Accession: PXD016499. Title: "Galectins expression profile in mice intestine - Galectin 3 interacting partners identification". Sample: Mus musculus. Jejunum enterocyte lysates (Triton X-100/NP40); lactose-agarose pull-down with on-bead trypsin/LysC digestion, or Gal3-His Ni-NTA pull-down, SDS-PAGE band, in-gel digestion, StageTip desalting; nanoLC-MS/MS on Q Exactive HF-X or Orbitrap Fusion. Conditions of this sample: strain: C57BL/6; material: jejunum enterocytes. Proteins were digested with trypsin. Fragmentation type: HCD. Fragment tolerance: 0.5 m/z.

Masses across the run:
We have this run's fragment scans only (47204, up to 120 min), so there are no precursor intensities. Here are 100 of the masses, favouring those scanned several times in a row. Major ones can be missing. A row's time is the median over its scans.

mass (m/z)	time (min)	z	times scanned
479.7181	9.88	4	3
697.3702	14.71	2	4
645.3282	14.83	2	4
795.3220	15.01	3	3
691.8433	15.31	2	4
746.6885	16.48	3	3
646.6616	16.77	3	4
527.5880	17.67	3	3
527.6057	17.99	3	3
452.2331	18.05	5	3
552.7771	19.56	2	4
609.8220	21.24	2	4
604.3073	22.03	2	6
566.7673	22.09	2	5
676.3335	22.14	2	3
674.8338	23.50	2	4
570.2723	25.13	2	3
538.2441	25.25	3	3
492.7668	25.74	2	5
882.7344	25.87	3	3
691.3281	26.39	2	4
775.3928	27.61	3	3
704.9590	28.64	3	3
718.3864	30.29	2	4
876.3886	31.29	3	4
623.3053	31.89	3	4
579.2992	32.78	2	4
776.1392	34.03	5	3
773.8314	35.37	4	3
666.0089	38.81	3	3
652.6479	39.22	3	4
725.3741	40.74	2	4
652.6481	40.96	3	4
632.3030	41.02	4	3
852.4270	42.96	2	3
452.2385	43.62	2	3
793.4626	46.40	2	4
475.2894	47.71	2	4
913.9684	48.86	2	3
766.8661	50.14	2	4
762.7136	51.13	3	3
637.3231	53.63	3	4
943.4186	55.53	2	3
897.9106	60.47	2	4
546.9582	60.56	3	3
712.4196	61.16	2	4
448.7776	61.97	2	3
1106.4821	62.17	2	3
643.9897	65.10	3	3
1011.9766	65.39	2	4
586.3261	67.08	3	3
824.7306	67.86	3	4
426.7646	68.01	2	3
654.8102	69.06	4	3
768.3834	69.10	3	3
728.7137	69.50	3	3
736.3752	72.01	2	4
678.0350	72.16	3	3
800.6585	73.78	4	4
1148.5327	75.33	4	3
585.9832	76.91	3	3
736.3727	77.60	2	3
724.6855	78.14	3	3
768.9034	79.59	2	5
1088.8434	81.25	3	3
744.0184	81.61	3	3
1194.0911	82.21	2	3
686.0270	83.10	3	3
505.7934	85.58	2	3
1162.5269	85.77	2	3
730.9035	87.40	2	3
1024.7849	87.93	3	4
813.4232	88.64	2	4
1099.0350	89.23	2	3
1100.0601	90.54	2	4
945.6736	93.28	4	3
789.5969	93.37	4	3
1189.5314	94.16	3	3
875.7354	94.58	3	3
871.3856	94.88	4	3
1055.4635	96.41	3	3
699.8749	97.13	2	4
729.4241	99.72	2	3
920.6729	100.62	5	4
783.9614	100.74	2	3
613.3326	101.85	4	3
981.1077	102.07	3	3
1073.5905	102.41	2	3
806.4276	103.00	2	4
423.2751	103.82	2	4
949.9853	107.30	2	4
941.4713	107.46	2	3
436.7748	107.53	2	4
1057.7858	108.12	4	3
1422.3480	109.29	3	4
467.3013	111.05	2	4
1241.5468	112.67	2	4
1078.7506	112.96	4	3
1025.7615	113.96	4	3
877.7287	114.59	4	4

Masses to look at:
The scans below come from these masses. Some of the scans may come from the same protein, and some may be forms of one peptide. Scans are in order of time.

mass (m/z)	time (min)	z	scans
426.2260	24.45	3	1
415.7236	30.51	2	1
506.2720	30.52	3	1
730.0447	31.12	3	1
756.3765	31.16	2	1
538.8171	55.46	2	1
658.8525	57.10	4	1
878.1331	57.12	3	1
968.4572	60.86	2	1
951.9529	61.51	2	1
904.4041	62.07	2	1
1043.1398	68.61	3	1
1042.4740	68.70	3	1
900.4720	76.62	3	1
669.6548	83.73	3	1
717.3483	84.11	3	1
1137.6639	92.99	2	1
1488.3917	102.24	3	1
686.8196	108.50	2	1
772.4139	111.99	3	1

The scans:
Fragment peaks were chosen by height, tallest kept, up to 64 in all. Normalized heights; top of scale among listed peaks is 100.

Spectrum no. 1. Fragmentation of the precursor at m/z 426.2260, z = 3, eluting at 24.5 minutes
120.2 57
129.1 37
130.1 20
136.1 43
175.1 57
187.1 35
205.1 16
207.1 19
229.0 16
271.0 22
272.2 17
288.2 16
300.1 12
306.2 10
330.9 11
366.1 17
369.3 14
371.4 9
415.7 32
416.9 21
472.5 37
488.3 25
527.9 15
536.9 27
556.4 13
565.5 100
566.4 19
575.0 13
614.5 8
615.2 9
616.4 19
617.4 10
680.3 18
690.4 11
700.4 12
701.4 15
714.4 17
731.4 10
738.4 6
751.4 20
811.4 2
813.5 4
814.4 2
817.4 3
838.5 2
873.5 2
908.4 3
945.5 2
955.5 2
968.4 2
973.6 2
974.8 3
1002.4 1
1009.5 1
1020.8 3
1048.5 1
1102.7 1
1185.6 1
Sequence: FGELVAEEARR
Certainty: 0.99
From: ATP-binding cassette sub-family D member 1 (Abcd1, P48410)
Assignments: 175.1 = y1 +R, 330.9 = y5++, 731.4 = y6 +A, 366.1 = y6++, 415.7 = y7++ +V, 472.5 = y8++ +L, 536.9 = y9++ +E, 565.5 = y10++ +G, 205.1 = b2 +FG, 1102.7 = b10, 714.4 = y6-NH3, 813.5 = y7-NH3, 527.9 = y9-H2O++, 556.4 = y10-H2O++, 187.1 = b2-H2O, 300.1 = b6-H2O++, 306.2 = a3, 120.2 = imm(F), 814.4 = y7-NH3 iso1

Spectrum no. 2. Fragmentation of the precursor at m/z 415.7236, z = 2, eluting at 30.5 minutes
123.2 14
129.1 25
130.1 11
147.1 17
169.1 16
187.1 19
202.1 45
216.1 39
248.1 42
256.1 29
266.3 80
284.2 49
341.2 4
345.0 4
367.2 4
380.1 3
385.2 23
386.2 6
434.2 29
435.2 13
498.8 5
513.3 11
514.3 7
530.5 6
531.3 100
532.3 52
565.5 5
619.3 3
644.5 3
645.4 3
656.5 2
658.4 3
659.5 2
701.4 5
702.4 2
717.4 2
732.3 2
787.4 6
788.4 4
Sequence: EGIPWTK
Certainty: 0.99
From: Unconventional myosin-Ia (Myo1a, O88329) (or a close relative)
Assignments: 147.1 = y1 +K, 248.1 = y2 +T, 434.2 = y3 +W, 531.3 = y4 +P, 266.3 = y4++, 701.4 = y6 +GI, 187.1 = b2 +EG, 129.1 = y1-H2O, 513.3 = y4-H2O, 169.1 = b2-H2O, 702.4 = y6 iso1

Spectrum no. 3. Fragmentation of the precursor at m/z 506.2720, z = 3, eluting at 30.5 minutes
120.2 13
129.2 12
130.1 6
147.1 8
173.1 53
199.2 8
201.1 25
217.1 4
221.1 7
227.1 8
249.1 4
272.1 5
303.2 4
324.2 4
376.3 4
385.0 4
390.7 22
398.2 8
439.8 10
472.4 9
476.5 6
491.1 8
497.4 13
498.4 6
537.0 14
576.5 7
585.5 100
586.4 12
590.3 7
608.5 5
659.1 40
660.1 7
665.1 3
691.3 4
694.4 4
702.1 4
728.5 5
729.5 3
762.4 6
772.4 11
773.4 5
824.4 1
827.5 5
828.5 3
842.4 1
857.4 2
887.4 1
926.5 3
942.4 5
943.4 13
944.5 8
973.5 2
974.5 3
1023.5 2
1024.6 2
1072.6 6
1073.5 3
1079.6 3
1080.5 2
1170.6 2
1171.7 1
Sequence: SLFPEGNPKEASLK
Certainty: 0.99
From: Unconventional myosin-Ia (Myo1a, O88329)
Assignments: 147.1 = y1 +K, 772.4 = y7, 943.4 = y9 +GN, 472.4 = y9++, 1072.6 = y10 +E, 537.0 = y10++, 585.5 = y11++ +P, 390.7 = y11+++, 659.1 = y12++ +F, 439.8 = y12+++, 201.1 = b2 +SL, 842.4 = b8, 1170.6 = b11 +KEA, 129.2 = y1-H2O, 926.5 = y9-NH3, 173.1 = a2, 120.2 = imm(F), 773.4 = y7 iso1, 944.5 = y9 iso1, 1073.5 = y10 iso1, 1171.7 = b11 iso1

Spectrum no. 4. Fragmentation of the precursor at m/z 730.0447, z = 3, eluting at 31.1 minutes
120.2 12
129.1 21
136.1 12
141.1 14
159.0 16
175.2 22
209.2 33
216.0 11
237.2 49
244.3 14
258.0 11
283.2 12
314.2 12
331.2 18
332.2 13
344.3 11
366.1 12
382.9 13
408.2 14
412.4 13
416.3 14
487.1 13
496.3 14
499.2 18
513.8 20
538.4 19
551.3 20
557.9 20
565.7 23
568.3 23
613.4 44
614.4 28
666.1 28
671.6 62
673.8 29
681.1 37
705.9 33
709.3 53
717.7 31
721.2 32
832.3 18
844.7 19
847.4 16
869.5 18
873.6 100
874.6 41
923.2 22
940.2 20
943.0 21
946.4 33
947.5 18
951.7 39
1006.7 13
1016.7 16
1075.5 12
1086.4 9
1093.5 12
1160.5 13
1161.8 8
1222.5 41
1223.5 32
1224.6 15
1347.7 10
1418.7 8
Sequence: unidentified

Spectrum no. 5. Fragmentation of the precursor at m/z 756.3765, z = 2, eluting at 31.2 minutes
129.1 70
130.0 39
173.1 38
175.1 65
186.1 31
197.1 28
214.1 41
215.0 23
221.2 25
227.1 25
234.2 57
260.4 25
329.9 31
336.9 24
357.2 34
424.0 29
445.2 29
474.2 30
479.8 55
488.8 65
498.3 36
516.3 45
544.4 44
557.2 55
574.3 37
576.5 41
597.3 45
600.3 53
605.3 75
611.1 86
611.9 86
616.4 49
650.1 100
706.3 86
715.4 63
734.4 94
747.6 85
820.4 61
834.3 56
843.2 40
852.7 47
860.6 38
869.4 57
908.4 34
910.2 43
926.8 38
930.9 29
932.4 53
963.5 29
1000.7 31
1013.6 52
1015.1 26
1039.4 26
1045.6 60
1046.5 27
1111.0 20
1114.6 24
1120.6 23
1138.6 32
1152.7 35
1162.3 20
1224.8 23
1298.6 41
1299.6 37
Sequence: GRFTSEMVMVQAR
Certainty: 0.99
From: Unconventional myosin-Ia (Myo1a, O88329)
Assignments: 175.1 = y1 +R, 834.3 = y7, 963.5 = y8 +E, 576.5 = y10++ +TS, 1298.6 = y11 +F, 650.1 = y11++, 214.1 = b2 +GR, 908.4 = b8, 1039.4 = b9 +M, 1138.6 = b10 +V, 197.1 = b2-NH3, 445.2 = b4-NH3, 1120.6 = b10-H2O, 186.1 = a2, 747.6 = parent-H2O++, 1299.6 = y11 iso1

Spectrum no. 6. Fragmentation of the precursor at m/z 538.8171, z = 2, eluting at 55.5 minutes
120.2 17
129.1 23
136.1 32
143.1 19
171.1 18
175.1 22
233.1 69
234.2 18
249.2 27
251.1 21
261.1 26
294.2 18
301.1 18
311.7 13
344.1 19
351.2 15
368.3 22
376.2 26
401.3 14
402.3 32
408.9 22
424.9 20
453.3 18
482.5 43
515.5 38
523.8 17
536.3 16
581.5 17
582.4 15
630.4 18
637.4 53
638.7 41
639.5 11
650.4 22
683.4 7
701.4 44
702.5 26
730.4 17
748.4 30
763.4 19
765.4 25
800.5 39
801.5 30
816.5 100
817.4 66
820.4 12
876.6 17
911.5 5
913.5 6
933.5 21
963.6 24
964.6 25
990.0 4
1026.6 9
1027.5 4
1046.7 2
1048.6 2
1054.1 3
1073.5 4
Sequence: LFDWIVKR
Certainty: 0.99
From: Unconventional myosin-Ia (Myo1a, O88329)
Assignments: 175.1 = y1 +R, 402.3 = y3 +VK, 515.5 = y4 +I, 701.4 = y5 +W, 351.2 = y5++, 816.5 = y6 +D, 408.9 = y6++, 963.6 = y7 +F, 482.5 = y7++, 261.1 = b2 +LF, 376.2 = b3 +D, 683.4 = y5-H2O, 233.1 = a2, 120.2 = imm(F), 702.5 = y5 iso1, 817.4 = y6 iso1

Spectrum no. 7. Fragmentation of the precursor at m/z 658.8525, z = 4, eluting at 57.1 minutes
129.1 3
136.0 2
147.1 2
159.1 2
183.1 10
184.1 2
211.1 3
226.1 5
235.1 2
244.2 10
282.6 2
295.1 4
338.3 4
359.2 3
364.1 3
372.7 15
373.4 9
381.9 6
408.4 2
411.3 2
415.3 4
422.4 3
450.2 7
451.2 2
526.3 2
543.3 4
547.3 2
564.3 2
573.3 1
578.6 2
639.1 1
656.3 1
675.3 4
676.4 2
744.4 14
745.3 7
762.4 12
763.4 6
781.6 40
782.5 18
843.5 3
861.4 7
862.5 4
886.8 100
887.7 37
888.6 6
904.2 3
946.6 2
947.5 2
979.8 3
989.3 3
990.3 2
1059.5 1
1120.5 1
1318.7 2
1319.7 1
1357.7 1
Sequence: KASYPQSVPIPFRGDYIGLQGNPK
Certainty: 0.99
From: Unconventional myosin-Ia (Myo1a, O88329)
Assignments: 147.1 = y1 +K, 244.2 = y2 +P, 415.3 = y4 +GN, 543.3 = y5 +Q, 656.3 = y6 +L, 781.6 = y14++, 886.8 = y16++ +PI, 450.2 = b4, 547.3 = b5 +P, 675.3 = b6 +Q, 338.3 = b6++, 762.4 = b7 +S, 381.9 = b7++, 861.4 = b8 +V, 904.2 = b16++, 129.1 = y1-H2O, 183.1 = b2-NH3, 744.4 = b7-H2O, 372.7 = b7-H2O++, 843.5 = b8-H2O, 451.2 = b4 iso1, 676.4 = b6 iso1, 763.4 = b7 iso1, 862.5 = b8 iso1

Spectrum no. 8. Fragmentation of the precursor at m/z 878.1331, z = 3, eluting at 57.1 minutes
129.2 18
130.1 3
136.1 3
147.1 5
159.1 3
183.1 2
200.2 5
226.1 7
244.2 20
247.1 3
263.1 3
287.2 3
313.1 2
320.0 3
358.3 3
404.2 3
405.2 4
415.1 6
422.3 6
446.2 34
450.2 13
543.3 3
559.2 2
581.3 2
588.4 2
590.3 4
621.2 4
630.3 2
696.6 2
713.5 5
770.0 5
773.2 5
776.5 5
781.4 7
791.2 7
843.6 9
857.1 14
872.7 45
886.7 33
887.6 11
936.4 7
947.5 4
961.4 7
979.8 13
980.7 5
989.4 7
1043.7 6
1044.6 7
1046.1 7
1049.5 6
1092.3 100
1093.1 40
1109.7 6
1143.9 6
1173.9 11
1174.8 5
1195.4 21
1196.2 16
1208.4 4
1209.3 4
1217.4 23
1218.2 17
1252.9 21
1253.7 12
Same neutral mass as scan 7, at another charge and at about the same time. The peaks in common include scan 7's b4, y1, y2, y4, y5, y14++ and y16++.
Sequence: KASYPQSVPIPFRGDYIGLQGNPK
Certainty: 0.99
From: Unconventional myosin-Ia (Myo1a, O88329)
Assignments: 147.1 = y1 +K, 244.2 = y2 +P, 358.3 = y3 +N, 415.1 = y4 +G, 543.3 = y5 +Q, 713.5 = y7 +GL, 989.4 = y9 +YI, 581.3 = y11++ +GD, 781.4 = y14++ +PFR, 886.7 = y16++ +PI, 979.8 = y18++ +SV, 1092.3 = y20++ +PQ, 1173.9 = y21++ +Y, 1217.4 = y22++ +S, 1252.9 = y23++ +A, 200.2 = b2 +KA, 287.2 = b3 +S, 450.2 = b4 +Y, 1109.7 = b20++, 1195.4 = b22++ +GN, 129.2 = y1-H2O, 183.1 = b2-NH3, 843.6 = b8-H2O, 136.1 = imm(Y)

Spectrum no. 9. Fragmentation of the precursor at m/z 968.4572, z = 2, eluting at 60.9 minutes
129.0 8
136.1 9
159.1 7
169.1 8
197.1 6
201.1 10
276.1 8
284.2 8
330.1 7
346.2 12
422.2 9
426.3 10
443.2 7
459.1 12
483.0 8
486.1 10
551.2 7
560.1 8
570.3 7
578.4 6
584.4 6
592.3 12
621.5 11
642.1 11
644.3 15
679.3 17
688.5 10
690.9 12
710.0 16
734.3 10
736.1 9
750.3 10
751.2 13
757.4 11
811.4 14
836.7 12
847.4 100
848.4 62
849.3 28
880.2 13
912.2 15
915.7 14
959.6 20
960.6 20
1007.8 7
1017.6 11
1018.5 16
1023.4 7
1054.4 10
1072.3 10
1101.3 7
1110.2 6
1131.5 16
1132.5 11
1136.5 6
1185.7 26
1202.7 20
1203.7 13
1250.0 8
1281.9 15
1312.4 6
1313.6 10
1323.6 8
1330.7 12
Sequence: LTDEFQANGIPASGICDGK
Certainty: 0.90
From: Unconventional myosin-Ia (Myo1a, O88329)
Assignments: 422.2 = y4, 592.3 = y6 +GI, 679.3 = y7 +S, 750.3 = y8 +A, 847.4 = y9 +P, 1017.6 = y11 +GI, 1131.5 = y12 +N, 1202.7 = y13 +A, 1330.7 = y14 +Q, 912.2 = y18++, 330.1 = b3 +LTD, 459.1 = b4 +E, 734.3 = b6 +FQ, 129.0 = y1-H2O, 1313.6 = y14-NH3, 197.1 = b2-H2O, 578.4 = a5, 959.6 = parent-H2O++, 848.4 = y9 iso1, 1132.5 = y12 iso1, 1203.7 = y13 iso1

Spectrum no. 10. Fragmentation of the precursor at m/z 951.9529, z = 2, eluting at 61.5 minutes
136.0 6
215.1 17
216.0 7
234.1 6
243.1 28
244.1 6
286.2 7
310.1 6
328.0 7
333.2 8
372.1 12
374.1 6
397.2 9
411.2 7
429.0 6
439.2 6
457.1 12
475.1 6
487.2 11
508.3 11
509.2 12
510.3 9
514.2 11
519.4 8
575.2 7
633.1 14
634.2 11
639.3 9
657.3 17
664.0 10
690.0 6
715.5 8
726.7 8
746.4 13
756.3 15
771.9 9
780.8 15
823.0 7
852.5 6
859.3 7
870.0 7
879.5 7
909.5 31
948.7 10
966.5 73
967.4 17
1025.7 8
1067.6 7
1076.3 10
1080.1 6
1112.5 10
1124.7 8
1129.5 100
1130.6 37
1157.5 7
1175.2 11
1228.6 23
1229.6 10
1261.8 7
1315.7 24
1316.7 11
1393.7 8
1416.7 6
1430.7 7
Sequence: LEEDTSVYGYLNGEVSK
Certainty: 0.99
From: Unconventional myosin-Ia (Myo1a, O88329)
Assignments: 234.1 = y2 +SK, 333.2 = y3 +V, 519.4 = y5 +GE, 746.4 = y7 +LN, 909.5 = y8 +Y, 966.5 = y9 +G, 1129.5 = y10 +Y, 1228.6 = y11 +V, 1315.7 = y12 +S, 1416.7 = y13 +T, 243.1 = b2 +LE, 372.1 = b3 +E, 487.2 = b4 +D, 1157.5 = b10, 1112.5 = y10-NH3, 657.3 = b6-H2O, 756.3 = b7-H2O, 215.1 = a2, 136.0 = imm(Y), 967.4 = y9 iso1, 1130.6 = y10 iso1, 1229.6 = y11 iso1, 1316.7 = y12 iso1

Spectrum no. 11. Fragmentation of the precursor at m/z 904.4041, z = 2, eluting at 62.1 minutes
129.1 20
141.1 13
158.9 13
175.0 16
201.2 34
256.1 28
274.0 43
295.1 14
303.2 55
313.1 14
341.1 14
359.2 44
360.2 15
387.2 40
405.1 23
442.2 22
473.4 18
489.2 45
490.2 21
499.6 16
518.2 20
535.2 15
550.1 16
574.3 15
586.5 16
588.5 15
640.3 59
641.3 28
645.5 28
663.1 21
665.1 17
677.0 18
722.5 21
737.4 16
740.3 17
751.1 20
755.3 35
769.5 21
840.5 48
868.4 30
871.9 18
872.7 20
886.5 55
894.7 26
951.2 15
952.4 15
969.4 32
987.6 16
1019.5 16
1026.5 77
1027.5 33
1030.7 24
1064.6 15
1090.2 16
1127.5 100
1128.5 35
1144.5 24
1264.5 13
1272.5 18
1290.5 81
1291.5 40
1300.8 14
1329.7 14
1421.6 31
Sequence: GTDIMYTGTLDC[+47.9847]WRK
Certainty: 0.40
From: ADP/ATP translocase 2 (Slc25a5, P51881), if the peptide is right
Assignments: 303.2 = y2 +RK, 489.2 = y3 +W, 640.3 = y4 +C[+47.9847], 755.3 = y5 +D, 868.4 = y6 +L, 969.4 = y7 +T, 1026.5 = y8 +G, 1127.5 = y9 +T, 1290.5 = y10 +Y, 1421.6 = y11 +M, 274.0 = b3 +GTD, 387.2 = b4 +I, 518.2 = b5 +M, 129.1 = y1-H2O, 141.1 = b2-H2O, 256.1 = b3-H2O, 359.2 = a4, 641.3 = y4 iso1, 1027.5 = y8 iso1, 1128.5 = y9 iso1, 1291.5 = y10 iso1

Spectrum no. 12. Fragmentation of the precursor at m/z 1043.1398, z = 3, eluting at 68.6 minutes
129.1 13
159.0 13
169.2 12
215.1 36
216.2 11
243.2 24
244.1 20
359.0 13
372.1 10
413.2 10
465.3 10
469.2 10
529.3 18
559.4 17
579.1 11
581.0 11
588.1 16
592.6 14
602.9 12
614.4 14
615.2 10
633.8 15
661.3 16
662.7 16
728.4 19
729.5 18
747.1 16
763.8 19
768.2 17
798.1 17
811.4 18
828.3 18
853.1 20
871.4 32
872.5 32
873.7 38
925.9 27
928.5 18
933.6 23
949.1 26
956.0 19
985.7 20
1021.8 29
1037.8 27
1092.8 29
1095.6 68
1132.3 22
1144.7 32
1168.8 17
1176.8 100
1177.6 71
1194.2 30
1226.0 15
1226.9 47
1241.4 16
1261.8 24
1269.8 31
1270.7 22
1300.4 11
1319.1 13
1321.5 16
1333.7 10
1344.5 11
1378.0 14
Sequence: LEEDTSVYGYLNGEVSKVNGM(ox)DDASNFR isolated at M+2
Certainty: 0.55
Competing matches: LEEDTSVYGYLN(deam)GEVSKVNGM(ox)DDASNFR isolated at M+1 (0.20)
The extra dalton could be deamidation or an isotope peak.
From: Unconventional myosin-Ia (Myo1a, O88329), if the peptide is right
Assignments (best match): 1241.4 = y11, 871.4 = y16++, 928.5 = y17++ +N, 1176.8 = y21++, 1226.0 = y22++ +V, 1269.8 = y23++ +S, 1378.0 = y25++ +DT, 243.2 = b2 +LE, 372.1 = b3 +E, 588.1 = b5 +DT, 215.1 = a2, 469.2 = b4-H2O or b8++

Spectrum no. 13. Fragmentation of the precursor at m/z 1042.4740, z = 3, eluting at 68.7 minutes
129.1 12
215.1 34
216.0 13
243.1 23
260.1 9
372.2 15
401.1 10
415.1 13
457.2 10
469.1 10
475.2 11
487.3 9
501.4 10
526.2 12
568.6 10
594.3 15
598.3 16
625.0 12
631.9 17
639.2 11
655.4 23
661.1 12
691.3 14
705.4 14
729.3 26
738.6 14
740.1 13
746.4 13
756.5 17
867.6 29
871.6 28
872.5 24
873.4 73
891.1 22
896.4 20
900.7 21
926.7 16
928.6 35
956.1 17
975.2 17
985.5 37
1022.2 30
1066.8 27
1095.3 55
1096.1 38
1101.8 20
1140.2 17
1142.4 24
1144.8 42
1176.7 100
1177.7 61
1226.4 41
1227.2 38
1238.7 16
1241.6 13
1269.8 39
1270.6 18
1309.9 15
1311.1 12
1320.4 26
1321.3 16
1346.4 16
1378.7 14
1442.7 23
Against scan 10, this peptide measures about 1222.51 Da heavier. Shared peaks include that scan's b2, b3 and b4.
Sequence: LEEDTSVYGYLNGEVSKVNGM(ox)DDASNFR
Certainty: 0.99
From: Unconventional myosin-Ia (Myo1a, O88329)
Assignments: 594.3 = y5, 1142.4 = y10, 1241.6 = y11 +V, 871.6 = y16++, 928.6 = y17++ +N, 1066.8 = y19++ +YL, 1095.3 = y20++ +G, 1176.7 = y21++ +Y, 1226.4 = y22++ +V, 1269.8 = y23++ +S, 1320.4 = y24++ +T, 243.1 = b2 +LE, 372.2 = b3 +E, 487.3 = b4 +D, 691.3 = y6-H2O, 1311.1 = y24-H2O++, 756.5 = b7-H2O, 215.1 = a2

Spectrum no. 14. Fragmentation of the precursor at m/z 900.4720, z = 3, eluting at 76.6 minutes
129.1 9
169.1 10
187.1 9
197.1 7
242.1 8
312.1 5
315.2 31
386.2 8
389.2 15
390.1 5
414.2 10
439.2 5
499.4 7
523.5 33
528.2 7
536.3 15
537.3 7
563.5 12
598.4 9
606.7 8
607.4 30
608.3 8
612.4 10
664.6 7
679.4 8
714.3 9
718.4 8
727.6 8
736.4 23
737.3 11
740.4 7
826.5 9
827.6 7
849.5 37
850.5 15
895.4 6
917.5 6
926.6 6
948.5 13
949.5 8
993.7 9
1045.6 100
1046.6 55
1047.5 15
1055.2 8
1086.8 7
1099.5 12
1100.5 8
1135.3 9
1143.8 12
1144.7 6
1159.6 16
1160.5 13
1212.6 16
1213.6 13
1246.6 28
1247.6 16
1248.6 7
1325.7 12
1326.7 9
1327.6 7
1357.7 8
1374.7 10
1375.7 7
Sequence: GEQVNSVKEQLLQSNPVLEAFGNAK
Certainty: 0.99
From: Unconventional myosin-Ia (Myo1a, O88329)
Assignments: 389.2 = y4, 536.3 = y5 +F, 607.4 = y6 +A, 736.4 = y7 +E, 849.5 = y8 +L, 948.5 = y9 +V, 1045.6 = y10 +P, 523.5 = y10++, 1159.6 = y11 +N, 1246.6 = y12 +S, 1374.7 = y13 +Q, 993.7 = y18++, 1086.8 = y20++ +SV, 1143.8 = y21++ +N, 187.1 = b2 +GE, 315.2 = b3 +Q, 414.2 = b4 +V, 528.2 = b5 +N, 714.3 = b7 +SV, 1099.5 = b10 +KEQ, 1212.6 = b11 +L, 1325.7 = b12 +L, 727.6 = b13++ +Q, 129.1 = y1-H2O, 1357.7 = y13-NH3, 169.1 = b2-H2O, 386.2 = a4, 390.1 = y4 iso1, 537.3 = y5 iso1, 608.3 = y6 iso1, 737.3 = y7 iso1, 850.5 = y8 iso1, 949.5 = y9 iso1, 1046.6 = y10 iso1, 1100.5 = b10 iso1, 1160.5 = y11 iso1, 1213.6 = b11 iso1, 1247.6 = y12 iso1, 1326.7 = b12 iso1, 1375.7 = y13 iso1

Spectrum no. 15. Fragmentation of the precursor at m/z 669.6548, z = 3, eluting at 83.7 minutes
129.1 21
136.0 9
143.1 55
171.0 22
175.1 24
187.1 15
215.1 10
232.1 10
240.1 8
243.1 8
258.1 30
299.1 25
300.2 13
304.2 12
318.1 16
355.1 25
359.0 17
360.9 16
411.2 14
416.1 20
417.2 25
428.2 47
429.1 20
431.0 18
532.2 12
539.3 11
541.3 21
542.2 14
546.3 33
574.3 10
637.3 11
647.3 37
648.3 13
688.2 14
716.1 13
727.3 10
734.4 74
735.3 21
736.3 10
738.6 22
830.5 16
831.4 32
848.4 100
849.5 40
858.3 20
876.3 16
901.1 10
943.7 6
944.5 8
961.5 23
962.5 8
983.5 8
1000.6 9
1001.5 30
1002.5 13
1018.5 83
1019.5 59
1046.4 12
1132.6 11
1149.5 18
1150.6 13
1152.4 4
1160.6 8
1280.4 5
Sequence: GIQEIGEMMGLNSTELER
Certainty: 0.99
From: Unconventional myosin-Ia (Myo1a, O88329)
Assignments: 175.1 = y1 +R, 304.2 = y2 +E, 417.2 = y3 +L, 546.3 = y4 +E, 647.3 = y5 +T, 734.4 = y6 +S, 848.4 = y7 +N, 961.5 = y8 +L, 1018.5 = y9 +G, 1149.5 = y10 +M, 1280.4 = y11 +M, 171.0 = b2 +GI, 299.1 = b3 +Q, 428.2 = b4 +E, 541.3 = b5 +I, 727.3 = b7 +GE, 858.3 = b8 +M, 1046.4 = b10 +MG, 637.3 = b12++ +LN, 944.5 = y8-NH3, 1001.5 = y9-NH3, 1132.6 = y10-NH3, 411.2 = b4-NH3, 143.1 = a2, 830.5 = y7-H2O or a8, 648.3 = y5 iso1, 735.3 = y6 iso1, 849.5 = y7 iso1, 962.5 = y8 iso1, 1002.5 = y9-NH3 iso1, 1019.5 = y9 iso1, 1150.6 = y10 iso1

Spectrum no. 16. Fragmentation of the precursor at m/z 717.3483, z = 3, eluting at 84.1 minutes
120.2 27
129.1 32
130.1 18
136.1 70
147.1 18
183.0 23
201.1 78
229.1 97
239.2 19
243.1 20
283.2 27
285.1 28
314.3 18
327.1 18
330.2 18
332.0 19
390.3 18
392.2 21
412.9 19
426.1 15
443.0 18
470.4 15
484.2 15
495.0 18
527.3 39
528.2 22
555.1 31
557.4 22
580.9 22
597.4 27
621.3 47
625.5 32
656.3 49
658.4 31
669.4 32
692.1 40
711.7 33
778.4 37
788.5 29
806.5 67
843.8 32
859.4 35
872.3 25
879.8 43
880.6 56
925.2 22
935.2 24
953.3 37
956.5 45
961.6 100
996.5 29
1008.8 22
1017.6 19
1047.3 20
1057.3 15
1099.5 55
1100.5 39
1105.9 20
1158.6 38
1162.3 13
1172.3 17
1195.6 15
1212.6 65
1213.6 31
Sequence: VEYFDNGIICNLIEHSQR
Certainty: 0.90
From: Unconventional myosin-Ia (Myo1a, O88329)
Assignments: 390.3 = y3 +SQR, 527.3 = y4 +H, 656.3 = y5 +E, 996.5 = y8 +NLI, 1099.5 = y9 +C, 1212.6 = y10 +I, 692.1 = y12++ +GI, 806.5 = y14++ +DN, 879.8 = y15++ +F, 961.6 = y16++ +Y, 229.1 = b2 +VE, 392.2 = b3 +Y, 285.1 = y2-H2O, 1195.6 = y10-NH3, 201.1 = a2, 711.7 = parent-H2O+++, 120.2 = imm(F), 136.1 = imm(Y), 1100.5 = y9 iso1, 1213.6 = y10 iso1

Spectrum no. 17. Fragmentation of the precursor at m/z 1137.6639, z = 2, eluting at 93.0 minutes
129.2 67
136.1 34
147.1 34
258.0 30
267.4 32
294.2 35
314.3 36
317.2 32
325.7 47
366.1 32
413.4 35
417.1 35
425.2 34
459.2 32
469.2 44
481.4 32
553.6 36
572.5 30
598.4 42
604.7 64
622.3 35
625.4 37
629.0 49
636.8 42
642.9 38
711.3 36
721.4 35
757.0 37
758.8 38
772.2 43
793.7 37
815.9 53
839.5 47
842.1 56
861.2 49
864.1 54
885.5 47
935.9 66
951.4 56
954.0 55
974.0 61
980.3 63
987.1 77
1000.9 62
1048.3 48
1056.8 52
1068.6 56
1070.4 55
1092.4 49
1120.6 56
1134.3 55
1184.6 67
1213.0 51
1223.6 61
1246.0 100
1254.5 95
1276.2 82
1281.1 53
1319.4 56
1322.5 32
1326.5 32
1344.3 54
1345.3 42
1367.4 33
Sequence: unassigned

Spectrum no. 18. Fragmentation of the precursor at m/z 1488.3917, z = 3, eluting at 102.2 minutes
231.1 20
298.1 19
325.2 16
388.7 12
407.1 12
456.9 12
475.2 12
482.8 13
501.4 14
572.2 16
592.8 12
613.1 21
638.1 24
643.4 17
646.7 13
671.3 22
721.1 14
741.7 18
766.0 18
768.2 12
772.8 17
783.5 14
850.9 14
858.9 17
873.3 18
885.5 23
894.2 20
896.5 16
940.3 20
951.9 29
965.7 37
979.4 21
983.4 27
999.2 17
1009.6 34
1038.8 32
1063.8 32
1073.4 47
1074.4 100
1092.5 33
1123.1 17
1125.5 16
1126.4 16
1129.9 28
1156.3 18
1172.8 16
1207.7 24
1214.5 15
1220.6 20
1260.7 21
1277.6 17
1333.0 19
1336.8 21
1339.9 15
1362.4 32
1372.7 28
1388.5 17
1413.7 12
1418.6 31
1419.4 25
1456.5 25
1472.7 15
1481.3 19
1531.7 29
Sequence: no peptide assigned

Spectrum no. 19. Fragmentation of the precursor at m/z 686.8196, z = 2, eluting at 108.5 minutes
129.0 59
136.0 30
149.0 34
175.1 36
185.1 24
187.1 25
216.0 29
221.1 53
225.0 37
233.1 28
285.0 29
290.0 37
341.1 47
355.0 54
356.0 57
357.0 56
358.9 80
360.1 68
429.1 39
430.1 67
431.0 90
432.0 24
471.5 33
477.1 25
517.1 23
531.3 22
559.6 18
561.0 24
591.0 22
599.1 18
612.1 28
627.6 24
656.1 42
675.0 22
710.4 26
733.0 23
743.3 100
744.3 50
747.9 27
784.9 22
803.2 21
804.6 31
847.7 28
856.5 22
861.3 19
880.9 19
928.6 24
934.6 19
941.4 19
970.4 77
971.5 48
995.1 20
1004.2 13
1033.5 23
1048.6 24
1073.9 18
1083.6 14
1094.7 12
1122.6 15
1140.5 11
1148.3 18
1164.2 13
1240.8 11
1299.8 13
Sequence: CEGINISGNFYR
Certainty: 0.90
From: Large ribosomal subunit protein uL13 (Rpl13a, P19253)
Assignments: 175.1 = y1 +R, 599.1 = y4 +NFY, 656.1 = y5 +G, 743.3 = y6 +S, 856.5 = y7 +I, 429.1 = y7++, 970.4 = y8 +N, 1083.6 = y9 +I, 1140.5 = y10 +G, 233.1 = b2 +CE, 290.0 = b3 +G, 517.1 = b5 +IN, 612.1 = b6-H2O, 136.0 = imm(Y), 744.3 = y6 iso1, 971.5 = y8 iso1

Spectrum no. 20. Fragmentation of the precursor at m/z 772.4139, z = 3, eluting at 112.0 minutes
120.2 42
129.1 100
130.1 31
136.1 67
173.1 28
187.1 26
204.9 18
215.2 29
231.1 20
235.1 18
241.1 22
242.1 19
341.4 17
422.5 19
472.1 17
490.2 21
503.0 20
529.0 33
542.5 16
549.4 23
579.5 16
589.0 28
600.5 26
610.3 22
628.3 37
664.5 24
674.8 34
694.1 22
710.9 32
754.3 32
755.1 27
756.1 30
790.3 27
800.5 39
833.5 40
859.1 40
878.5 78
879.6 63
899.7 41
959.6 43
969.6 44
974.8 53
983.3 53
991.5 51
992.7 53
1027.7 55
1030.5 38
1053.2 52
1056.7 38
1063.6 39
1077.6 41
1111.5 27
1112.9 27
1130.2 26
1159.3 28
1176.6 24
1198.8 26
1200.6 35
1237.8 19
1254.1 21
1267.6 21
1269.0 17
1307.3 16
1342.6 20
Sequence: not identified

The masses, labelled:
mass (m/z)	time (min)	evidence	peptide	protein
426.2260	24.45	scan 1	FGELVAEEARR	Abcd1
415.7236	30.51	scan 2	EGIPWTK	Myo1a (or a close relative)
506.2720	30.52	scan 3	SLFPEGNPKEASLK	Myo1a
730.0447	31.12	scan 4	no label	-
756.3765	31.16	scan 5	GRFTSEMVMVQAR	Myo1a
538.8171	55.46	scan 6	LFDWIVKR	Myo1a
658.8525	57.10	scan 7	KASYPQSVPIPFRGDYIGLQGNPK	Myo1a
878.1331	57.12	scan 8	KASYPQSVPIPFRGDYIGLQGNPK	Myo1a
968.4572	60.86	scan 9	LTDEFQANGIPASGICDGK	Myo1a
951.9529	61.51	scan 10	LEEDTSVYGYLNGEVSK	Myo1a
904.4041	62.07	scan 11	GTDIMYTGTLDC[+47.9847]WRK (only a guess)	Slc25a5, if the peptide is right
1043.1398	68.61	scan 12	LEEDTSVYGYLNGEVSKVNGM(ox)DDASNFR isolated at M+2 (uncertain)	Myo1a, if the peptide is right
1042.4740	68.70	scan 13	LEEDTSVYGYLNGEVSKVNGM(ox)DDASNFR	Myo1a
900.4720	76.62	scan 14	GEQVNSVKEQLLQSNPVLEAFGNAK	Myo1a
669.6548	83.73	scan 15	GIQEIGEMMGLNSTELER	Myo1a
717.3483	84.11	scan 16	VEYFDNGIICNLIEHSQR	Myo1a
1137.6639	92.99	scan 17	no label	-
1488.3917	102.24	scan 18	no label	-
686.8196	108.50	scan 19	CEGINISGNFYR	Rpl13a
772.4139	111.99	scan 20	no label	-

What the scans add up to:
- Scans 2, 3, 5, 6, 7, 8, 9, 10, 13, 14, 15 and 16: 11 peptides of Unconventional myosin-Ia (Myo1a, O88329). These scans cover residues 125-149, 218-245, 279-315, 353-360, 423-447, 545-558, 598-610 and 858-881 of its 1043 residues. 1 of the peptides could also come from a close relative. Scan 12 may belong here too.